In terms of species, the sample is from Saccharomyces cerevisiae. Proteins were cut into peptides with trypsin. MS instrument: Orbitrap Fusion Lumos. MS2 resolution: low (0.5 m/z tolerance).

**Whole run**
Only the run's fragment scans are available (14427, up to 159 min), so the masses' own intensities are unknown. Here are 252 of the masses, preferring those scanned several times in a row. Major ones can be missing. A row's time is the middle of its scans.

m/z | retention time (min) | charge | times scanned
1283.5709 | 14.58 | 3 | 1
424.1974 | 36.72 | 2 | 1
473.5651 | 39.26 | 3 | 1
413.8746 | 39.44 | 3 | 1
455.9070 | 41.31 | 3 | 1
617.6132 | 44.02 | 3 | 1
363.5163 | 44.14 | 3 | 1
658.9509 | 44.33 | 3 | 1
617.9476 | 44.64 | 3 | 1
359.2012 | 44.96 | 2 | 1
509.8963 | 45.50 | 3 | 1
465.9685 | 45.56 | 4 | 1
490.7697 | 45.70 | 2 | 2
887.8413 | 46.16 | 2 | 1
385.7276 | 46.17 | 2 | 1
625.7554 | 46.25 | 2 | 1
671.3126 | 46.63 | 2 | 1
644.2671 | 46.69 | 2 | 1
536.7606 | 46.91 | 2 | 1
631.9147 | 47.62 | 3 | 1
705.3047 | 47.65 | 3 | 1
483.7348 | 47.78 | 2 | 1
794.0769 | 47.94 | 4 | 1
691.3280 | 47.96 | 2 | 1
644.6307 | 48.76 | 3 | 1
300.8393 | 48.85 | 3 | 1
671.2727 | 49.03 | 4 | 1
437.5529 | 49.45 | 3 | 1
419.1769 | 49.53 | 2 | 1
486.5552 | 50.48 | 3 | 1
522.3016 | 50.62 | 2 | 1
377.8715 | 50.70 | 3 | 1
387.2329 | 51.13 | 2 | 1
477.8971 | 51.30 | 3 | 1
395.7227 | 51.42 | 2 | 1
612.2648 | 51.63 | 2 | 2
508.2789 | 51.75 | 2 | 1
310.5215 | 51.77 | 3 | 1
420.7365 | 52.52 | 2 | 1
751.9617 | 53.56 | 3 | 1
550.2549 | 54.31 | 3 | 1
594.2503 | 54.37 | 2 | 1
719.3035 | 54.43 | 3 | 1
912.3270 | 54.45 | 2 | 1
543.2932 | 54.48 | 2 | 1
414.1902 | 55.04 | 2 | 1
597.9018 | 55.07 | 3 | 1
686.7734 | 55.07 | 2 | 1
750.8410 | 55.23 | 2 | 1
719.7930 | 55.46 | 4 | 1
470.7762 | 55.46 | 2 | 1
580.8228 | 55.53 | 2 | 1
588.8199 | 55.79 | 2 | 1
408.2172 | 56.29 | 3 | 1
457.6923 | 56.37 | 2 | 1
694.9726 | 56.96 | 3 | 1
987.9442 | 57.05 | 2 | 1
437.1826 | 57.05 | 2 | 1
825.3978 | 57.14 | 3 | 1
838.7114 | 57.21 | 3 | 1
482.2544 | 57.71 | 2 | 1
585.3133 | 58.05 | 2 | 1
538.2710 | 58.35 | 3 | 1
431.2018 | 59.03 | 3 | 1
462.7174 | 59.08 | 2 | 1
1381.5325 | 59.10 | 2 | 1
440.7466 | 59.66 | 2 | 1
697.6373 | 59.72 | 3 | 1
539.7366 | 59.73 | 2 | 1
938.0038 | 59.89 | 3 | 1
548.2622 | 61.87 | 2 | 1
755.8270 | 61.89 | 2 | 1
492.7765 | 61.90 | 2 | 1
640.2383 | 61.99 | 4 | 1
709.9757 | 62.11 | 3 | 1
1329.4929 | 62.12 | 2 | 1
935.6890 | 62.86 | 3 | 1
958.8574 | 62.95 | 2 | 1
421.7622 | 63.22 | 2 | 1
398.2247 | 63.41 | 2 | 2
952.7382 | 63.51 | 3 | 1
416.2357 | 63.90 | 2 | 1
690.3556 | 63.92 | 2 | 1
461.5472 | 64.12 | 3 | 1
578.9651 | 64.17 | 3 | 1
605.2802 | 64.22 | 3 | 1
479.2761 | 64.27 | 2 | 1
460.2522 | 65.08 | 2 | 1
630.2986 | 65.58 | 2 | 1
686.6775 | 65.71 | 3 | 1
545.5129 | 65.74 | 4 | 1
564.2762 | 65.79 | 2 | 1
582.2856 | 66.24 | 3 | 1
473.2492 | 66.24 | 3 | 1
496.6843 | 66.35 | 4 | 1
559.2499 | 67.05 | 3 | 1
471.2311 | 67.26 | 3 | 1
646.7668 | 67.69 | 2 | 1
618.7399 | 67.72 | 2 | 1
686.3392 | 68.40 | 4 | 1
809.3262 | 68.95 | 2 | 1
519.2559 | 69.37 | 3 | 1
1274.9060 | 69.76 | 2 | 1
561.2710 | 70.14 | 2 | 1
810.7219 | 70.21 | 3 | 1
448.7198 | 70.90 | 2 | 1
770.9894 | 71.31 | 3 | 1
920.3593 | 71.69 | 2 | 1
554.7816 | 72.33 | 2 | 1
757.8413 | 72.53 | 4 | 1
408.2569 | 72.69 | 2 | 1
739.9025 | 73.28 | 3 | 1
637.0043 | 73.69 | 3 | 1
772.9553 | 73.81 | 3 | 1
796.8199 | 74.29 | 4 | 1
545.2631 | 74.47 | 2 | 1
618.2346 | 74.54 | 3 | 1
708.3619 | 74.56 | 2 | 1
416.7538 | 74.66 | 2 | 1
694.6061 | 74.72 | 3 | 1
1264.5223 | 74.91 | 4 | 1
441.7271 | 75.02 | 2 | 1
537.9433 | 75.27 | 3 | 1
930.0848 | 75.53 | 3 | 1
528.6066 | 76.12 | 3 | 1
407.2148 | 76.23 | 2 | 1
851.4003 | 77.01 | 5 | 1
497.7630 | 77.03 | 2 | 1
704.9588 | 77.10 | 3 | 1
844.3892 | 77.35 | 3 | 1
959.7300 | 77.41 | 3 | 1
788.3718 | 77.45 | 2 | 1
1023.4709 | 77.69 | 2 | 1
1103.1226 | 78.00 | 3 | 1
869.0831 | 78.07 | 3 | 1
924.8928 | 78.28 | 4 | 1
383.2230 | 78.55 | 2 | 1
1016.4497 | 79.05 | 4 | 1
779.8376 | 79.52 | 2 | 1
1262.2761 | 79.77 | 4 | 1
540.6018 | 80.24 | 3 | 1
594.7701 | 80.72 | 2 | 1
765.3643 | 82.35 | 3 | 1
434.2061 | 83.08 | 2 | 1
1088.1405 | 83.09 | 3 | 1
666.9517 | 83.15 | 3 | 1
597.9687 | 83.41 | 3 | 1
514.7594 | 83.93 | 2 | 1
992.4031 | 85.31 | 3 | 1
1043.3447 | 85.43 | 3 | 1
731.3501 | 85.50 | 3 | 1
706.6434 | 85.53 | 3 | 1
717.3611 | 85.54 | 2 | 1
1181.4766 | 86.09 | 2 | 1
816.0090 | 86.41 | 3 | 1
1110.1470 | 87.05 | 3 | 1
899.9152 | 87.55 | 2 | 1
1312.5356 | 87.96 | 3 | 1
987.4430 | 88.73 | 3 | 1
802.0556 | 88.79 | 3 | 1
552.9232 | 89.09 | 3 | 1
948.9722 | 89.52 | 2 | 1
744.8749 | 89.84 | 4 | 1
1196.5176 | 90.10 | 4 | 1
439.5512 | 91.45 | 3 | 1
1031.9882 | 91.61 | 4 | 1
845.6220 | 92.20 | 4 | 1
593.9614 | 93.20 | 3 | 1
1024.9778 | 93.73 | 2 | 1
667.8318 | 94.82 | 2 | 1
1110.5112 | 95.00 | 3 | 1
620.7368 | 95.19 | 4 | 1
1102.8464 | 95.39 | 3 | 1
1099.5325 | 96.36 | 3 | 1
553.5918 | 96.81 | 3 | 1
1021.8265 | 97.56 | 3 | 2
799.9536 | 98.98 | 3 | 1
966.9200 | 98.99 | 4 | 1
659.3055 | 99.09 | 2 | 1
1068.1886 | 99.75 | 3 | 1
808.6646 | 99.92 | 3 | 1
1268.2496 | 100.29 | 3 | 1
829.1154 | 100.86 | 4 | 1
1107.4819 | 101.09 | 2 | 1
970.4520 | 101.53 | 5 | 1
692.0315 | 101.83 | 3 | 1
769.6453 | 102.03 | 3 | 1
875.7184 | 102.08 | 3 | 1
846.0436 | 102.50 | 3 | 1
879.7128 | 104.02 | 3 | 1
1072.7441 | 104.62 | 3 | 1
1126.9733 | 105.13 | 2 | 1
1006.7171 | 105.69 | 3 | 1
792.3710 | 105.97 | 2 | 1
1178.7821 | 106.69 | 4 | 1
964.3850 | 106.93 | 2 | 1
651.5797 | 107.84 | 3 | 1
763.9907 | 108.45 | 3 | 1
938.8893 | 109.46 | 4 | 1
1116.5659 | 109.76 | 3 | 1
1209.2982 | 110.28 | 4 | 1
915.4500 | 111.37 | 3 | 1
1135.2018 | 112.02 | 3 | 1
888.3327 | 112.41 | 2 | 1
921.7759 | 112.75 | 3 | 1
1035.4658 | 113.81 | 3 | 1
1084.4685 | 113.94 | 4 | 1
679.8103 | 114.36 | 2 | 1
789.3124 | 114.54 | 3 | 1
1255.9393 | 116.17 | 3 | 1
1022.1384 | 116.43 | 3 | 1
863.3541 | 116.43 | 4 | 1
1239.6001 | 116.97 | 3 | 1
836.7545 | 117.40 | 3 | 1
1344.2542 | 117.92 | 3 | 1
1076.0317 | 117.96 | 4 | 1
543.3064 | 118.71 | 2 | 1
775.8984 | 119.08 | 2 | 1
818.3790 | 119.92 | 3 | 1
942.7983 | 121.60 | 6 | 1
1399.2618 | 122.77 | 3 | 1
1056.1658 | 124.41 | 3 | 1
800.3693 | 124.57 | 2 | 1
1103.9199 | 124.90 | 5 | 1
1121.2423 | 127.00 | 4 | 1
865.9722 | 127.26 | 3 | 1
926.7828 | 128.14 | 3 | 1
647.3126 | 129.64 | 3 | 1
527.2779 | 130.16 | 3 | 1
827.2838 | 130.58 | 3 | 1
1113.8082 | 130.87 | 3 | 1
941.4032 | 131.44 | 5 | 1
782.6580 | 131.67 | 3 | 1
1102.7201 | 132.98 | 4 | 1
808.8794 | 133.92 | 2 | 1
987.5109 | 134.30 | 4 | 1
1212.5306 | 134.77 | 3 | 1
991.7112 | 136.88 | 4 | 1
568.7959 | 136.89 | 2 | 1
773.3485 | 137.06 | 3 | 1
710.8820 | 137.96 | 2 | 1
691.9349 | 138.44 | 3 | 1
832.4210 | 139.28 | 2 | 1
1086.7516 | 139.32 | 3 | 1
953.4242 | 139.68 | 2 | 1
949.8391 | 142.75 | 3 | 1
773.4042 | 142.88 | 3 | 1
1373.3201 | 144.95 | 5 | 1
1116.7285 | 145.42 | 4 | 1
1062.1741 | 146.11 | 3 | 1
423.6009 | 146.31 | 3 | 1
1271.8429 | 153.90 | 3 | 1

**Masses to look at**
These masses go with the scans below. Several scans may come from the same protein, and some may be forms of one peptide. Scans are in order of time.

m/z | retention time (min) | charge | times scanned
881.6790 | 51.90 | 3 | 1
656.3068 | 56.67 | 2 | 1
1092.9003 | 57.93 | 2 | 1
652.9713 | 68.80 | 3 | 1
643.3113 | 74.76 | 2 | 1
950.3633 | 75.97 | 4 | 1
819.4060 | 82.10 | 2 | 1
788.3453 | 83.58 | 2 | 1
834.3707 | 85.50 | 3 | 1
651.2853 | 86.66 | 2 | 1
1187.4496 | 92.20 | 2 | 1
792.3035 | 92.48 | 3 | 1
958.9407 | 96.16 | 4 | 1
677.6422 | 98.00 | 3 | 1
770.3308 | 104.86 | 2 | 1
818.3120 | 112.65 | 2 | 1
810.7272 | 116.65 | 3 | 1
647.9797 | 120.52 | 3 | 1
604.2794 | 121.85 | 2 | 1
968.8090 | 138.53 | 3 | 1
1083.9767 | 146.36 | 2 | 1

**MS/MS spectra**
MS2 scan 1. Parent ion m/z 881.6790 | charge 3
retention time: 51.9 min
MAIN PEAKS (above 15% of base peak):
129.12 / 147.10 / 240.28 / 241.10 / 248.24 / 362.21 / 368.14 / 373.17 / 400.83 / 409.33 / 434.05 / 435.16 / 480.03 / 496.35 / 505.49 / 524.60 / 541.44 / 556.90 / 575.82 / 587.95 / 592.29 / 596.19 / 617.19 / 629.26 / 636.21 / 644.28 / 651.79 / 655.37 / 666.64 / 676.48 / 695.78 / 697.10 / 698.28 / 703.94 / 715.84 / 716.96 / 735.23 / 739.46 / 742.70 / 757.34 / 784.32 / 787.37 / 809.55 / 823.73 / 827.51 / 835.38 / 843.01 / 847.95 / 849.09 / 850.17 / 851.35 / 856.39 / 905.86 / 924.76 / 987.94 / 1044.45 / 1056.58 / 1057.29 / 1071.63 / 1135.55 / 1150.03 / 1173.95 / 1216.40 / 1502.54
Top candidate: SQSRLGS(+79.97)EEDEEGDGHDGDEGETK
Conf.: 0.50
Alternative assignments: S(+79.97)QSRLGSEEDEEGDGHDGDEGETK (prob. 0.40); SQS(+79.97)RLGSEEDEEGDGHDGDEGETK (prob. 0.10)
Fragment annotation for the first candidate:
m/z 849.09: p-H3PO4³⁺
m/z 248.24: y2
m/z 147.10: y1
m/z 924.76: y17²⁺
m/z 129.12: y1-H2O
m/z 735.23: y7
m/z 434.05: y4
m/z 629.26: b6
m/z 1056.58: b20-H3PO4²⁺
m/z 1216.40: y12
m/z 905.86: b17-H3PO4²⁺
m/z 742.70: b13²⁺
m/z 1044.45: y10

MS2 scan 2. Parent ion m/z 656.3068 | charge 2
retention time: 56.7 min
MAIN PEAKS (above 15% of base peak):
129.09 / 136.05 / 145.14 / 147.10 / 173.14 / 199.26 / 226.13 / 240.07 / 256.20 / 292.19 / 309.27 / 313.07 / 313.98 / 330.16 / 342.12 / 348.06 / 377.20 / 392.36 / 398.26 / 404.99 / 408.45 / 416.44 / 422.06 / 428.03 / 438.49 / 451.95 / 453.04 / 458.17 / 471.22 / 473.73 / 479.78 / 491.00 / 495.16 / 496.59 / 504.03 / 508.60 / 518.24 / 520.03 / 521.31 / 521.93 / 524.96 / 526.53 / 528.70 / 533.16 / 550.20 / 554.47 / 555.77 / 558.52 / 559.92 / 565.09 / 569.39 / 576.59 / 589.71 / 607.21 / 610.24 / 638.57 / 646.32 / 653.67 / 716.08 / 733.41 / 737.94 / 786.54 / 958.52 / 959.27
Top candidate: TAT(+79.97)PQSLQGSNK
Conf.: 0.98
Fragment annotation:
m/z 479.78: y9²⁺
m/z 958.52: y9
m/z 733.41: y7
m/z 129.09: y1-H2O
m/z 533.16: y5
m/z 173.14: b2
m/z 256.20: b3-H3PO4
m/z 607.21: p-H3PO4²⁺
m/z 147.10: y1
m/z 348.06: y3
m/z 646.32: y6
m/z 145.14: a2
m/z 330.16: y3-H2O

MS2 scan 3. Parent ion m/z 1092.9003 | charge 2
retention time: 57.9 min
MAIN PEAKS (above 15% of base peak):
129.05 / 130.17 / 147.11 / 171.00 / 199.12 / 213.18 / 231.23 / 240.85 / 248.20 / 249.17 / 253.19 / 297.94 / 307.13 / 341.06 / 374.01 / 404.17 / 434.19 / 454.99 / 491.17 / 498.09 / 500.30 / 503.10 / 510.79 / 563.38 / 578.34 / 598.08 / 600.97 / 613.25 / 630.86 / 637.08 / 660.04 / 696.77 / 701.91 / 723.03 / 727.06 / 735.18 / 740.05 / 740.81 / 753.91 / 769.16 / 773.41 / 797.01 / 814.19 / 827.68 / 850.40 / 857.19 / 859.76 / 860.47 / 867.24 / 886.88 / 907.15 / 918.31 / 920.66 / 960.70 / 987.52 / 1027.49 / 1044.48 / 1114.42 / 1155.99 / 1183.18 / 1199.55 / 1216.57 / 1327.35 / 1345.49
Top candidate: LGS(+79.97)EEDEEGDGHDGDEGETK
Conf.: 0.99
Fragment annotation:
m/z 735.18: y7
m/z 850.40: y8
m/z 248.20: y2
m/z 563.38: y5
m/z 987.52: y9
m/z 1044.48: y10
m/z 498.09: b5-H3PO4
m/z 1216.57: y12
m/z 920.66: b18-H3PO4²⁺
m/z 129.05: y1-H2O
m/z 859.76: y16²⁺
m/z 434.19: y4
m/z 578.34: b5-H2O
m/z 1345.49: y13
m/z 1199.55: y12-NH3
m/z 147.11: y1
m/z 1027.49: y10-NH3 or y19-H2O²⁺
m/z 171.00: b2
m/z 613.25: b6-H3PO4
m/z 231.23: y2-NH3

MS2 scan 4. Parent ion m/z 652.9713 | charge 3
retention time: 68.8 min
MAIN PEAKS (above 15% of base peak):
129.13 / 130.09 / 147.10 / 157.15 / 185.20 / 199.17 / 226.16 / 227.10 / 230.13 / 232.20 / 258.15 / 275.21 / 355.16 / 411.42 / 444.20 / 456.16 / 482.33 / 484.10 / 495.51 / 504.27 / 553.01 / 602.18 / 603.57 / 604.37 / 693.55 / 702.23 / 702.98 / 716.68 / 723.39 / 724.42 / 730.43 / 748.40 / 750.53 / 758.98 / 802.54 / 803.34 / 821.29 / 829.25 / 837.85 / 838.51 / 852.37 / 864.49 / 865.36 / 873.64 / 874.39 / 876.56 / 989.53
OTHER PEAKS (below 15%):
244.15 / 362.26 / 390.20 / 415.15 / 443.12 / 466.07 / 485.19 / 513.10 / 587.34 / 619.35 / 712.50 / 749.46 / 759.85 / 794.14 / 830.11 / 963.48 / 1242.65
Top candidate: IAASLS(+79.97)DDDLKEDNDKK
Conf.: 0.95
Fragment annotation:
m/z 157.15: a2
m/z 185.20: b2
m/z 802.54: y14-H3PO4²⁺
m/z 873.64: y16-H3PO4²⁺
m/z 129.13: y1-H2O
m/z 275.21: y2
m/z 837.85: y15-H3PO4²⁺
m/z 758.98: y13-H3PO4²⁺
m/z 702.23: y12-H3PO4²⁺
m/z 748.40: y6
m/z 147.10: y1
m/z 730.43: y6-H2O
m/z 504.27: y4
m/z 495.51: y8²⁺
m/z 553.01: y9²⁺
m/z 989.53: y8
m/z 876.56: y7
m/z 258.15: y2-NH3
m/z 456.16: b5
m/z 619.35: y5
m/z 390.20: y3
m/z 749.46: y6 13C

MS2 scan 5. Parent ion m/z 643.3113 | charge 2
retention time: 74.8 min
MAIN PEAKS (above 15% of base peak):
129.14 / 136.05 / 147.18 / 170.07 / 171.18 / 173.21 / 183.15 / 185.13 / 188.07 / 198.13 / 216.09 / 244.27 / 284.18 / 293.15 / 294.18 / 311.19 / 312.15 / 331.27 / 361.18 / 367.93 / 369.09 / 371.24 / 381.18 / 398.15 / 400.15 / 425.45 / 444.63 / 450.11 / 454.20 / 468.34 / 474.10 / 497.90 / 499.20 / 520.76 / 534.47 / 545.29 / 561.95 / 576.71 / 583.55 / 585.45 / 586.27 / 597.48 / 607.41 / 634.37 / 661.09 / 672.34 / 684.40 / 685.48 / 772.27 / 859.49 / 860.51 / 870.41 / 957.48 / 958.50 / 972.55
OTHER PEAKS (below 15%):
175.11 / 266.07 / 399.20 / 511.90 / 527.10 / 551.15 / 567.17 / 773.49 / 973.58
Top candidate: QSISSVSVS(+79.97)PSK
Conf.: 0.98
Fragment annotation:
m/z 859.49: y9-H3PO4
m/z 400.15: y4-H3PO4
m/z 331.27: y3
m/z 684.40: y6
m/z 198.13: b2-H2O
m/z 129.14: y1-H2O
m/z 634.37: p-H2O²⁺
m/z 312.15: b3-NH3
m/z 860.51: y9-H3PO4 13C
m/z 216.09: b2
m/z 957.48: y9
m/z 972.55: y10-H3PO4
m/z 499.20: y5-H3PO4
m/z 188.07: a2
m/z 398.15: b4-H2O
m/z 147.18: y1
m/z 672.34: b7-NH3
m/z 311.19: b3-H2O
m/z 870.41: y8
m/z 597.48: y5
m/z 958.50: y9 13C
m/z 973.58: y10-H3PO4 13C

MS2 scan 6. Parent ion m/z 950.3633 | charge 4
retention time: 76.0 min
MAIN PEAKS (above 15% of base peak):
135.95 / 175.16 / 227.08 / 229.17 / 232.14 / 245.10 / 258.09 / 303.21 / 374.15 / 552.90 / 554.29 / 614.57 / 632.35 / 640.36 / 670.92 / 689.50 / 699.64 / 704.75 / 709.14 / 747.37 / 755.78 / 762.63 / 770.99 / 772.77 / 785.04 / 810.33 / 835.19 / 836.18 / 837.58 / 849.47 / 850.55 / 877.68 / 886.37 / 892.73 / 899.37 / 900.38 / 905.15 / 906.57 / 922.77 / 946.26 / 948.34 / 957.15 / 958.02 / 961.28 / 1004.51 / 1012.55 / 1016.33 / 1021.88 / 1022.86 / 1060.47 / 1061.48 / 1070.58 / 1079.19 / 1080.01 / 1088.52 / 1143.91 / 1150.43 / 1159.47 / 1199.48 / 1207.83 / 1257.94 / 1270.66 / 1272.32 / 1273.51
Top candidate: RYREEDEEGDEMEEDEDEQQVT(+79.97)DDDEEAAGR
Conf.: 0.99
Fragment annotation:
m/z 957.15: b15²⁺
m/z 1079.19: b17²⁺
m/z 835.19: b13²⁺
m/z 1143.91: b18²⁺
m/z 1060.47: y10-H3PO4
m/z 1159.47: y11-H3PO4
m/z 1021.88: b16²⁺
m/z 640.36: b10²⁺
m/z 175.16: y1
m/z 1207.83: b19²⁺
m/z 135.95: immonium Y
m/z 849.47: b6
m/z 632.35: y6
m/z 232.14: y2
m/z 747.37: y7
m/z 554.29: b8²⁺
m/z 374.15: y4
m/z 899.37: b14²⁺
m/z 946.26: p-H2O⁴⁺

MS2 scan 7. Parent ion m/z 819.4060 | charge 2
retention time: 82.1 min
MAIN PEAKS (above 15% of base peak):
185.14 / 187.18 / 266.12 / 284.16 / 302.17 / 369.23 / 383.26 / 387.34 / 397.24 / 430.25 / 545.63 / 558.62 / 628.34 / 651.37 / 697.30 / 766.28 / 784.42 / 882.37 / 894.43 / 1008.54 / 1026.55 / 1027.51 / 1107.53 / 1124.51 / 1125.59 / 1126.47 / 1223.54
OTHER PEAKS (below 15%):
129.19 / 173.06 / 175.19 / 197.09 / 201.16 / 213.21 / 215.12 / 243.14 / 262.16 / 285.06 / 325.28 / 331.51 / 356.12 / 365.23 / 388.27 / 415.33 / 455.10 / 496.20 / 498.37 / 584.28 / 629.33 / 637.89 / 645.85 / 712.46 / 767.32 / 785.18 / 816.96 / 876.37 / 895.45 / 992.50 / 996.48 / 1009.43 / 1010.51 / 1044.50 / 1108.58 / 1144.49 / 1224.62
Top candidate: LSTIVNQSS(+79.97)PTPASR
Conf.: 0.85
Alternative assignments: LSTIVNQSSPT(+79.97)PASR (prob. 0.05)
Fragment annotation for the first candidate:
m/z 284.16: b3-H2O
m/z 628.34: y6 or b6
m/z 430.25: y4
m/z 1125.59: y11-H3PO4
m/z 1026.55: y10-H3PO4
m/z 784.42: y8-H3PO4
m/z 302.17: b3
m/z 1124.51: y10
m/z 1027.51: y10-H3PO4 13C
m/z 397.24: b4-H2O
m/z 1223.54: y11
m/z 387.34: a4
m/z 697.30: y7-H3PO4
m/z 1126.47: y11-H3PO4 13C
m/z 882.37: y8
m/z 1107.53: b10
m/z 262.16: y2
m/z 992.50: b9-H2O or y9-H2O
m/z 173.06: a2
m/z 201.16: b2
m/z 1224.62: y11 13C
m/z 415.33: b4
m/z 175.19: y1

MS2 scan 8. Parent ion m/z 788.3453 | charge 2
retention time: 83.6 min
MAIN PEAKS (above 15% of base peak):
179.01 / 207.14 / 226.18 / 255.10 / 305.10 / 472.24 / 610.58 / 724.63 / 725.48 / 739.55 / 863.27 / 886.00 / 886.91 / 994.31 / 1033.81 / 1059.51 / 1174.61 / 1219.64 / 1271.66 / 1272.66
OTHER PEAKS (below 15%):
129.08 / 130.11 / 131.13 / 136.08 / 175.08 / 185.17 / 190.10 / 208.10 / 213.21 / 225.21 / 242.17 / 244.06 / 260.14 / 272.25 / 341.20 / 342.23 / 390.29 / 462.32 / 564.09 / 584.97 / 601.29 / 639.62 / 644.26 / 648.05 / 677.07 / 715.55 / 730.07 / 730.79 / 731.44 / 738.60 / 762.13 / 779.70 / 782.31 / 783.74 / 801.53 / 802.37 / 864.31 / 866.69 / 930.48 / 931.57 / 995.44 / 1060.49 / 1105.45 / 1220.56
Top candidate: S(+79.97)HPDEESLESLPR
Conf.: 0.99
Fragment annotation:
m/z 739.55: p-H3PO4²⁺
m/z 1271.66: y11
m/z 1272.66: y11 13C
m/z 207.14: b2-H3PO4
m/z 472.24: y4
m/z 1059.51: y9
m/z 255.10: y2-NH3
m/z 1174.61: y10
m/z 305.10: b2
m/z 801.53: y7
m/z 601.29: y5
m/z 930.48: y8
m/z 272.25: y2
m/z 1060.49: y9 13C
m/z 175.08: y1
m/z 931.57: y8 13C

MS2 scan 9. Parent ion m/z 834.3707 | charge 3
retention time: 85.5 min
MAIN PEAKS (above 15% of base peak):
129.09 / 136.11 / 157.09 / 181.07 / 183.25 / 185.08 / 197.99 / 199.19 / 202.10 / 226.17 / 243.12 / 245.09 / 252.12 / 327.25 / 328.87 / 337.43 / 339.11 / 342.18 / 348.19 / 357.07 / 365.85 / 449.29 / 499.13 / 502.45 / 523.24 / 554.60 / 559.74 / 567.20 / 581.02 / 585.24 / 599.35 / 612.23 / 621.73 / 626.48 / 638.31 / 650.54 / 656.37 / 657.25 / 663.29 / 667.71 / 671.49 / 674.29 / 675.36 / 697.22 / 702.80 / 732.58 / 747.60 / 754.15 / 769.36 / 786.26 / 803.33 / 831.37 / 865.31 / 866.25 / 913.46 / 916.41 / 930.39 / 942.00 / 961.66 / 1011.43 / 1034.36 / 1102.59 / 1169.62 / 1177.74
Top candidate: LGM(+15.99)TEDS(+79.97)PTPTASSNIEPQTSNK
Conf.: 0.30
Alternative assignments: LGM(+15.99)TEDSPTPTASS(+79.97)NIEPQTSNK (prob. 0.20); LGM(+15.99)TEDSPT(+79.97)PTASSNIEPQTSNK (prob. 0.15); LGM(+15.99)TEDSPTPTAS(+79.97)SNIEPQTSNK (prob. 0.10)
Fragment annotation for the first candidate:
m/z 674.29: y6
m/z 675.36: y6 13C
m/z 803.33: y7
m/z 930.39: b9-H3PO4
m/z 449.29: y4
m/z 129.09: y1-H2O
m/z 638.31: y12²⁺
m/z 663.29: b6
m/z 243.12: y2-H2O
m/z 348.19: y3
m/z 916.41: y8
m/z 786.26: y7-NH3
m/z 865.31: b17-H3PO4²⁺

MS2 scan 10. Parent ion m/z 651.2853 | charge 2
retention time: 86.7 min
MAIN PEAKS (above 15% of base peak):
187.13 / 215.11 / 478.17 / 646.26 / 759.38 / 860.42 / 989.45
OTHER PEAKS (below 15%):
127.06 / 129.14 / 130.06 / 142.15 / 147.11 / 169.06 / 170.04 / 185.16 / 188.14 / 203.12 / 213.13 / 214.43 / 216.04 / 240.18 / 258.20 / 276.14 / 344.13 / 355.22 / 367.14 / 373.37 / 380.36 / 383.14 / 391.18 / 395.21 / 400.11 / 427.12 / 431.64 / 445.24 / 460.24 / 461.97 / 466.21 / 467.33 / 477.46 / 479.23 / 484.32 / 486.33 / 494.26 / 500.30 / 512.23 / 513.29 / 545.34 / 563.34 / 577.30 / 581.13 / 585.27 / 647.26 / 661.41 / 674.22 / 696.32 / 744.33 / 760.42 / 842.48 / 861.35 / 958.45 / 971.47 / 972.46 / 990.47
Top candidate: DVETLS(+79.97)VSDEK
Conf.: 0.98
Fragment annotation:
m/z 187.13: a2
m/z 215.11: b2
m/z 646.26: y6-H3PO4
m/z 478.17: y4
m/z 860.42: y8-H3PO4
m/z 759.38: y7-H3PO4
m/z 989.45: y9-H3PO4
m/z 276.14: y2
m/z 861.35: y8-H3PO4 13C
m/z 577.30: y5
m/z 990.47: y9-H3PO4 13C
m/z 760.42: y7-H3PO4 13C
m/z 258.20: y2-H2O
m/z 647.26: y6-H3PO4 13C
m/z 479.23: y4 13C
m/z 344.13: b3
m/z 129.14: y1-H2O
m/z 147.11: y1
m/z 427.12: b4-H2O
m/z 744.33: y6
m/z 460.24: y4-H2O
m/z 391.18: y3
m/z 958.45: y8
m/z 445.24: b4

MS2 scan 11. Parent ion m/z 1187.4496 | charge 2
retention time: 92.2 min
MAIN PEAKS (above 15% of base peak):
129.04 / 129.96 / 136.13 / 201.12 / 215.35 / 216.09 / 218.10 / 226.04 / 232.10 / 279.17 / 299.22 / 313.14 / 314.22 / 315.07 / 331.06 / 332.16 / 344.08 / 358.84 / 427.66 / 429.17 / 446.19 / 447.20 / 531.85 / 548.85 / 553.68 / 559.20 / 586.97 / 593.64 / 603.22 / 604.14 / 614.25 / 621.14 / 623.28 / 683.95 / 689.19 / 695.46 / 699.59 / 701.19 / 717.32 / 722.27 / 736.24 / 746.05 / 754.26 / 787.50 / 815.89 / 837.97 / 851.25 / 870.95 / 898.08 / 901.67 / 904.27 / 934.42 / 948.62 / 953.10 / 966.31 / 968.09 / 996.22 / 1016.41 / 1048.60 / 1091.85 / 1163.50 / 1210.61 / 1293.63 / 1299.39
Top candidate: SKDDIYDFEDNT(+79.97)DDEC(+57.02)NAK
Conf.: 0.98
Fragment annotation:
m/z 129.04: y1-H2O
m/z 313.14: b3-H2O
m/z 446.19: b4
m/z 604.14: y5-NH3
m/z 851.25: y7
m/z 1163.50: y10-H3PO4
m/z 429.17: b4-NH3
m/z 332.16: y3
m/z 722.27: b6
m/z 621.14: y5
m/z 603.22: y5-H2O
m/z 331.06: b3
m/z 736.24: y6
m/z 201.12: y2-NH3
m/z 216.09: b2
m/z 136.13: immonium Y
m/z 966.31: b8-H2O
m/z 559.20: b5
m/z 934.42: y8-H3PO4
m/z 447.20: b4 13C
m/z 218.10: y2

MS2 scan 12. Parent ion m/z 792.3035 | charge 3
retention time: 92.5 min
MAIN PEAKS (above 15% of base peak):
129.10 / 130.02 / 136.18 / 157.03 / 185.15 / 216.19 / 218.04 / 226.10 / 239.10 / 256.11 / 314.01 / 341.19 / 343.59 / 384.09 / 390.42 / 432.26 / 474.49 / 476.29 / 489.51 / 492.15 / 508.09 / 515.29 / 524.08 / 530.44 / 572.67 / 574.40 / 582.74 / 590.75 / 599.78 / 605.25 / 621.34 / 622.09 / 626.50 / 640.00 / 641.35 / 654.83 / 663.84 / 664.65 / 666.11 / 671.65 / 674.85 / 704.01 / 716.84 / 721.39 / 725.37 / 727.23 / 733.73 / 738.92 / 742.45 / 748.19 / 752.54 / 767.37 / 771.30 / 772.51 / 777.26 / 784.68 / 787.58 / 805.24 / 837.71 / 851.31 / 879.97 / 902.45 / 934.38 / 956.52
Top candidate: SKDDIY(+79.97)DFEDNTDDEC(+57.02)NAK as its M+1 isotope
Conf.: 0.55
Alternative assignments: S(+79.97)KDDIYDFEDNTDDEC(+57.02)NAK as its M+1 isotope (prob. 0.15); SKDDIYDFEDNT(+79.97)DDEC(+57.02)NAK as its M+1 isotope (prob. 0.10)
Fragment annotation for the first candidate:
m/z 492.15: y4
m/z 621.34: y5
m/z 218.04: y2
m/z 851.31: y7
m/z 216.19: b2
m/z 654.83: b10²⁺

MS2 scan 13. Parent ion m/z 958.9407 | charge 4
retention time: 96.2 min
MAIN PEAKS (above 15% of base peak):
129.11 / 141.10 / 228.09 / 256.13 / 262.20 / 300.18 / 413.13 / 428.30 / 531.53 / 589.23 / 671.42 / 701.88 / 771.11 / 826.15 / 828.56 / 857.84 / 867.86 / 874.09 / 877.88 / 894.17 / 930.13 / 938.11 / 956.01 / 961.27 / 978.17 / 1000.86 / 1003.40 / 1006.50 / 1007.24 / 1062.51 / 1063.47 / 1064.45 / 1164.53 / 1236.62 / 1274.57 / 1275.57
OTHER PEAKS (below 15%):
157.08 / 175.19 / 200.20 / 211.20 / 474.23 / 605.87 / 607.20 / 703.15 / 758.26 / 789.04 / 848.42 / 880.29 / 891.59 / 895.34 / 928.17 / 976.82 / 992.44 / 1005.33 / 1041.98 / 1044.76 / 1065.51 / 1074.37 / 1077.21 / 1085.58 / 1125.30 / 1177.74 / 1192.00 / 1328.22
Top candidate: VSSAFNITDENSGESGGKGEIKS(+79.97)PSPDPASLSSESER
Conf.: 0.50
Alternative assignments: VSSAFNITDENSGESGGKGEIKSPS(+79.97)PDPASLSSESER (prob. 0.40)
Fragment annotation for the first candidate:
m/z 1062.51: y10
m/z 1063.47: y10 13C
m/z 1006.50: y30-H3PO4³⁺
m/z 894.17: y8
m/z 256.13: b3-H2O
m/z 1274.57: y12
m/z 978.17: y19-H3PO4²⁺
m/z 1275.57: y12 13C
m/z 828.56: y16-H3PO4²⁺
m/z 1236.62: b24²⁺
m/z 895.34: y8 13C
m/z 157.08: y1-H2O
m/z 175.19: y1
m/z 1005.33: y29³⁺
m/z 474.23: b5-H2O
m/z 1328.22: y26²⁺
m/z 1192.00: y23²⁺
m/z 607.20: y5

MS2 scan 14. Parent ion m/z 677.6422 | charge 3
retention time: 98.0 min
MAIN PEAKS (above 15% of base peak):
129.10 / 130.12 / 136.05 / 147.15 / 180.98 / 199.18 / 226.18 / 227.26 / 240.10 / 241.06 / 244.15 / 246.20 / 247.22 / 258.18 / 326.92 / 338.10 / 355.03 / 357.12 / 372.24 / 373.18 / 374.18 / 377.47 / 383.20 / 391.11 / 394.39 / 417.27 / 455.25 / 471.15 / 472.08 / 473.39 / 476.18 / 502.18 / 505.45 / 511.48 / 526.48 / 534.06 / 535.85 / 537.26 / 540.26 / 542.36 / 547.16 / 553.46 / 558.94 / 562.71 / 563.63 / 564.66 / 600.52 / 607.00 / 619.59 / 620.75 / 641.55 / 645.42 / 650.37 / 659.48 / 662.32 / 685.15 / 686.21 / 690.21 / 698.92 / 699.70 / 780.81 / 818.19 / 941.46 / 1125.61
Top candidate: ENEYGTLDS(+79.97)PGHLYQVK as its M+1 isotope
Conf.: 0.99
Fragment annotation:
m/z 129.10: y1-H2O
m/z 136.05: immonium Y
m/z 147.15: y1
m/z 244.15: b2
m/z 941.46: y8
m/z 374.18: y3
m/z 471.15: y8²⁺
m/z 537.26: y4
m/z 246.20: y2
m/z 650.37: y5
m/z 373.18: b3
m/z 553.46: y14³⁺
m/z 780.81: y14-H3PO4²⁺
m/z 355.03: b3-H2O

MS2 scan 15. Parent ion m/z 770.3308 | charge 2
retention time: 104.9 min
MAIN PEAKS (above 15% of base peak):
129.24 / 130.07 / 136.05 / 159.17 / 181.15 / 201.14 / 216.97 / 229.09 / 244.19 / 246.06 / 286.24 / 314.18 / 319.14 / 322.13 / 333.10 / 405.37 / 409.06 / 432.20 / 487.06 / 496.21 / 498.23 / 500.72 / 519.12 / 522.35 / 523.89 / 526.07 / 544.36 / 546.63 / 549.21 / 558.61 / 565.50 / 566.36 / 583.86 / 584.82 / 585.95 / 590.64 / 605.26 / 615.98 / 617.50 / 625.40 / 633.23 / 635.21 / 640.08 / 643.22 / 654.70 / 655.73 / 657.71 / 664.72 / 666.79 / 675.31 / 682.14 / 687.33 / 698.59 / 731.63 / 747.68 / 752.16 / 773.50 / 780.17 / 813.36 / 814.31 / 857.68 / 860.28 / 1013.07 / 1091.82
Top candidate: MNSS(+79.97)FLSSSSIGDK
Conf.: 0.25
Alternative assignments: MNSSFLSSS(+79.97)SIGDK (prob. 0.25); MNSSFLSS(+79.97)SSIGDK (prob. 0.20); MNSSFLSSSS(+79.97)IGDK (prob. 0.20)
Fragment annotation for the first candidate:
m/z 246.06: b2
m/z 549.21: b5-H3PO4
m/z 319.14: y3
m/z 333.10: b3
m/z 519.12: y5
m/z 432.20: y4
m/z 780.17: y8

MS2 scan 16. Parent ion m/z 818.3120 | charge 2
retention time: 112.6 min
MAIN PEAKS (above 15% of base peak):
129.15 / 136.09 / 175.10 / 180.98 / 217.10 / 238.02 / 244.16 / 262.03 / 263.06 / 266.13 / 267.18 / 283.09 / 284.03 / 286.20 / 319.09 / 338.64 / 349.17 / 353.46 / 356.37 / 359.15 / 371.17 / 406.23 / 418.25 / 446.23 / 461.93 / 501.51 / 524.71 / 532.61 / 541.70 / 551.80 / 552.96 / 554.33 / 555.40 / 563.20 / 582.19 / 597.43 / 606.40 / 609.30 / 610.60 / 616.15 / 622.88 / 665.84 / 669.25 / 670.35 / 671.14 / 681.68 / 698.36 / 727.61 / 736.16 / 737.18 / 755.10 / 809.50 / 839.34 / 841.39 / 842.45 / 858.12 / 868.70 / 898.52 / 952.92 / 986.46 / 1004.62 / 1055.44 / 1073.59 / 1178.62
Top candidate: M(+15.99)NSS(+79.97)FLSS(+79.97)SSIGDK
Conf.: 0.15
Alternative assignments: M(+15.99)NSSFLSS(+79.97)SS(+79.97)IGDK (prob. 0.10); M(+15.99)NSSFLSSS(+79.97)S(+79.97)IGDK (prob. 0.10); M(+15.99)NSSFLS(+79.97)SSS(+79.97)IGDK (prob. 0.10)
Fragment annotation for the first candidate:
m/z 262.03: y2 or b2
m/z 319.09: y3
m/z 349.17: b3
m/z 606.40: y6
m/z 809.50: p-H2O²⁺

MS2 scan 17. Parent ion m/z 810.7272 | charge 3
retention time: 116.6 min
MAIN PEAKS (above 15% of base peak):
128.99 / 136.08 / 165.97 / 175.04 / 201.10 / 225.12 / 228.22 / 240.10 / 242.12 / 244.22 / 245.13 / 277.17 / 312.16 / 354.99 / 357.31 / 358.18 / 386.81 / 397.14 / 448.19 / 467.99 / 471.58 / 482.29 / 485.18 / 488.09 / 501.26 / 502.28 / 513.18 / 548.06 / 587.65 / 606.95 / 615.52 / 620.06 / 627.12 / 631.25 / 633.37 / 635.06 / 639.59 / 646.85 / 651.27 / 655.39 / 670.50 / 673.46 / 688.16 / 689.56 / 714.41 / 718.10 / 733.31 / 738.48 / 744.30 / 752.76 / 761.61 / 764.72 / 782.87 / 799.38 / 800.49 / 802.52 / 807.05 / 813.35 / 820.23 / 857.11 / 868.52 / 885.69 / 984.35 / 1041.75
Top candidate: LSEERVVS(+79.97)DSNDGYESLILPK
Conf.: 0.55
Alternative assignments: LSEERVVSDS(+79.97)NDGYESLILPK (prob. 0.25); LSEERVVSDSNDGY(+79.97)ESLILPK (prob. 0.10)
Fragment annotation for the first candidate:
m/z 244.22: y2
m/z 357.31: y3
m/z 799.38: y7
m/z 136.08: immonium Y
m/z 714.41: b6
m/z 201.10: b2
m/z 800.49: y7 13C
m/z 358.18: y3 13C
m/z 670.50: y6
m/z 744.30: y19³⁺
m/z 312.16: b3-H2O

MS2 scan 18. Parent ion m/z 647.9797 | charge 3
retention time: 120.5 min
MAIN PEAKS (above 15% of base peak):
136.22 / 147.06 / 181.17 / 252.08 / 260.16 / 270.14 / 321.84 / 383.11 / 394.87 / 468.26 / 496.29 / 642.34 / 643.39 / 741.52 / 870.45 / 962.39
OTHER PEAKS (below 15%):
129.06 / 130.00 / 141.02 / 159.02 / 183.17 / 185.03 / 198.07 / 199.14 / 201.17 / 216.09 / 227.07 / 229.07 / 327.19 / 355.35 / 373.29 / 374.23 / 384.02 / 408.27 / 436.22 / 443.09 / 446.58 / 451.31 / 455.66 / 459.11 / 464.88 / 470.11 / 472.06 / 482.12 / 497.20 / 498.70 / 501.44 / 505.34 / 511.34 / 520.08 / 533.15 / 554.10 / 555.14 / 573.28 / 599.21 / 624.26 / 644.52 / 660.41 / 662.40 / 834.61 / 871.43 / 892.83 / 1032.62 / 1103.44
Top candidate: ASQSSDSES(+79.97)IEVPTAILK
Conf.: 0.30
Alternative assignments: ASQSS(+79.97)DSESIEVPTAILK (prob. 0.25); ASQSSDS(+79.97)ESIEVPTAILK (prob. 0.20); ASQS(+79.97)SDSESIEVPTAILK (prob. 0.10)
Fragment annotation for the first candidate:
m/z 642.34: y6
m/z 643.39: y6 13C
m/z 321.84: y6²⁺
m/z 741.52: y7 or y13²⁺
m/z 870.45: y8
m/z 260.16: y2
m/z 147.06: y1
m/z 871.43: y8 13C
m/z 373.29: y3
m/z 141.02: b2-H2O
m/z 1103.44: b11-H3PO4
m/z 159.02: b2
m/z 130.00: y1-NH3
m/z 129.06: y1-H2O

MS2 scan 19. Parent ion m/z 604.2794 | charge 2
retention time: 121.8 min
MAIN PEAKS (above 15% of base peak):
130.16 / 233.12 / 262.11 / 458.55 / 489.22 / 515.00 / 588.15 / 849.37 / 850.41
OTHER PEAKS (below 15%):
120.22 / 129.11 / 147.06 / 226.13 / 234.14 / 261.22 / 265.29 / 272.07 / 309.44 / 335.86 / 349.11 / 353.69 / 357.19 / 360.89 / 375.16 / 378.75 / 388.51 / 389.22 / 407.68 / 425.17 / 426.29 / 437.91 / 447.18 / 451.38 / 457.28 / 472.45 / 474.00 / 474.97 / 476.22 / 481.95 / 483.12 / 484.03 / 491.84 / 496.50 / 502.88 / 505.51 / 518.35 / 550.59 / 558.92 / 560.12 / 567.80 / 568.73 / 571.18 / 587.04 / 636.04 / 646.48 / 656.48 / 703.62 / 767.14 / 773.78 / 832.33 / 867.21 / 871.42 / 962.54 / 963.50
Top candidate: FLGS(+79.97)SFNIDK
Conf.: 0.80
Alternative assignments: FLGSS(+79.97)FNIDK (prob. 0.20)
Fragment annotation for the first candidate:
m/z 233.12: a2
m/z 849.37: y8-H3PO4
m/z 850.41: y8-H3PO4 13C
m/z 262.11: y2
m/z 489.22: y4
m/z 375.16: y3
m/z 962.54: y9-H3PO4
m/z 129.11: y1-H2O
m/z 481.95: y9-H3PO4²⁺
m/z 147.06: y1
m/z 425.17: y8-H3PO4²⁺
m/z 261.22: b2
m/z 457.28: a4
m/z 357.19: y3-H2O

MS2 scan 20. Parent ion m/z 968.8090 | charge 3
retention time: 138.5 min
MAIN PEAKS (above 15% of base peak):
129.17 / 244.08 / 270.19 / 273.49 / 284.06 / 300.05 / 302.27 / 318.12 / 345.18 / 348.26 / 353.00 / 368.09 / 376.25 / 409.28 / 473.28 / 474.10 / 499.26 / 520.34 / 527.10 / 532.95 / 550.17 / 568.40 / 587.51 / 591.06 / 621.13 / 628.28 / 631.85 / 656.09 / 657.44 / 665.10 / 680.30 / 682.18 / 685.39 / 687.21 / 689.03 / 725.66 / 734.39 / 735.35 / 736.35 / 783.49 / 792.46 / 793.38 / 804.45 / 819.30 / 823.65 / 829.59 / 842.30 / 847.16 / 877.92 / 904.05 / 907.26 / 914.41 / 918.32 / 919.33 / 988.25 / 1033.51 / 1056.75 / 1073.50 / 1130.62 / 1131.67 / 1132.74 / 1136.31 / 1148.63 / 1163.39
Top candidate: AVFNTGNVSGTSIVGSTT(+79.97)PDALPYGIER as its M+1 isotope
Conf.: 0.55
Alternative assignments: AVFNTGNVSGTSIVGST(+79.97)TPDALPYGIER as its M+1 isotope (prob. 0.10); AVFNTGNVSGTSIVGS(+79.97)TTPDALPYGIER as its M+1 isotope (prob. 0.10); AVFNTGNVS(+79.97)GTSIVGSTTPDALPYGIER as its M+1 isotope (prob. 0.05)
Fragment annotation for the first candidate:
m/z 734.39: y6
m/z 1033.51: y9
m/z 1130.62: y10
m/z 735.35: y6 13C
m/z 918.32: y8
m/z 318.12: b3
m/z 687.21: b7-NH3

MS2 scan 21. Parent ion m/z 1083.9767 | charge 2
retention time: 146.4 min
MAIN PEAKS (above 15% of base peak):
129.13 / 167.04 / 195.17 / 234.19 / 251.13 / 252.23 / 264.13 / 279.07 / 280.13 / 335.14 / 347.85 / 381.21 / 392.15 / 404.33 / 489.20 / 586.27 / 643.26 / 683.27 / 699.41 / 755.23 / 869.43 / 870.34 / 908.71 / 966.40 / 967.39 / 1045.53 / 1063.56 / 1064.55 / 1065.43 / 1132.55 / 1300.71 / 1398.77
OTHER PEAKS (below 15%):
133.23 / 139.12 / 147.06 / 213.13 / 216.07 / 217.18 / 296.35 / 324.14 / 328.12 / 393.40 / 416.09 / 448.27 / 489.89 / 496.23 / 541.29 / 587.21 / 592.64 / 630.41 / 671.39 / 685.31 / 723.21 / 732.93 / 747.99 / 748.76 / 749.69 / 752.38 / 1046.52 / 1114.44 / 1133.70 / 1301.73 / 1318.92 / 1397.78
Top candidate: MFLIS(+79.97)PPAS(+79.97)PPPEFDFSK
Conf.: 0.99
Fragment annotation:
m/z 1063.56: y9
m/z 279.07: b2
m/z 251.13: a2
m/z 1064.55: y9 13C
m/z 966.40: y8
m/z 699.41: y13-H3PO4²⁺
m/z 234.19: y2
m/z 643.26: y5
m/z 392.15: b3
m/z 1132.55: y10-H3PO4
m/z 967.39: y8 13C
m/z 381.21: y3
m/z 869.43: y7
m/z 129.13: y1-H2O
m/z 496.23: y4
m/z 216.07: y2-H2O
m/z 1133.70: y10-H3PO4 13C
m/z 147.06: y1
m/z 671.39: b6-H3PO4

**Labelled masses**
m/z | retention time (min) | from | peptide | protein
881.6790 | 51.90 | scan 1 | SQSRLGS(+79.97)EEDEEGDGHDGDEGETK (site uncertain) | RFM1
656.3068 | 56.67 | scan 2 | TAT(+79.97)PQSLQGSNK | VPS13
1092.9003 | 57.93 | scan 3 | LGS(+79.97)EEDEEGDGHDGDEGETK | RFM1
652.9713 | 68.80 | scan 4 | IAASLS(+79.97)DDDLKEDNDKK | KCC4
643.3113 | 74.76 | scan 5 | QSISSVSVS(+79.97)PSK | GIN4
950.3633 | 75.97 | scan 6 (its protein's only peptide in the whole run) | RYREEDEEGDEMEEDEDEQQVT(+79.97)DDDEEAAGR | TAF13 (rests on one peptide)
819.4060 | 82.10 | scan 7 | LSTIVNQSS(+79.97)PTPASR (site uncertain) | GIN4
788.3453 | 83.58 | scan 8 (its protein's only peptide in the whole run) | S(+79.97)HPDEESLESLPR | KKQ8 (rests on one peptide)
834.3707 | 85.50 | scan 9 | LGM(+15.99)TEDS(+79.97)PTPTASSNIEPQTSNK (only a guess) | VPS13, if the peptide is right
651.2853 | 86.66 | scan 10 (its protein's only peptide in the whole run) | DVETLS(+79.97)VSDEK | SEO1 (rests on one peptide)
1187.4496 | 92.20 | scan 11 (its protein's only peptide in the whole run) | SKDDIYDFEDNT(+79.97)DDEC(+57.02)NAK | GPB1 (rests on one peptide)
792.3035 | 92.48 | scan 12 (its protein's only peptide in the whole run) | SKDDIY(+79.97)DFEDNTDDEC(+57.02)NAK as its M+1 isotope (site uncertain) | GPB1 (rests on one peptide)
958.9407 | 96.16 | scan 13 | VSSAFNITDENSGESGGKGEIKS(+79.97)PSPDPASLSSESER (site uncertain) | VPS13
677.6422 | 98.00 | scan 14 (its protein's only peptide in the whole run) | ENEYGTLDS(+79.97)PGHLYQVK as its M+1 isotope | LCB2 (rests on one peptide)
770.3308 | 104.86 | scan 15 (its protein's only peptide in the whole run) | MNSS(+79.97)FLSSSSIGDK (site uncertain) | YBR287W (rests on one peptide)
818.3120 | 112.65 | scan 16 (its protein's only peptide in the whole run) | M(+15.99)NSS(+79.97)FLSS(+79.97)SSIGDK (only a guess) | YBR287W, if the peptide is right (rests on one peptide)
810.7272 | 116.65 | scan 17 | LSEERVVS(+79.97)DSNDGYESLILPK (site uncertain) | GIN4
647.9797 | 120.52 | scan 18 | ASQSSDSES(+79.97)IEVPTAILK (site uncertain) | VPS13
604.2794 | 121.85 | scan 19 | FLGS(+79.97)SFNIDK (site uncertain) | GIN4
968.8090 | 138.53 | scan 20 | AVFNTGNVSGTSIVGSTT(+79.97)PDALPYGIER as its M+1 isotope (uncertain) | GIN4, if the peptide is right
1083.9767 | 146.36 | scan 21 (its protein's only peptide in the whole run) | MFLIS(+79.97)PPAS(+79.97)PPPEFDFSK | RCN1 (rests on one peptide)

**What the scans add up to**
- Scans 1 and 3: 2 peptides of Repression factor of MSEs protein 1 (RFM1, Q12192). These scans cover residues 209-232 of its 310 residues.
- Scans 2, 13 and 18: 3 peptides of Intermembrane lipid transfer protein VPS13 (VPS13, Q07878). These scans cover residues 1340-1388 and 1723-1740 of its 3144 residues. Scan 9 may belong here too.
- Scans 5, 7, 17 and 19: 4 peptides of Serine/threonine-protein kinase GIN4 (GIN4, Q12263). These scans cover residues 381-392, 452-466, 716-725 and 743-763 of its 1142 residues. Scan 20 may belong here too.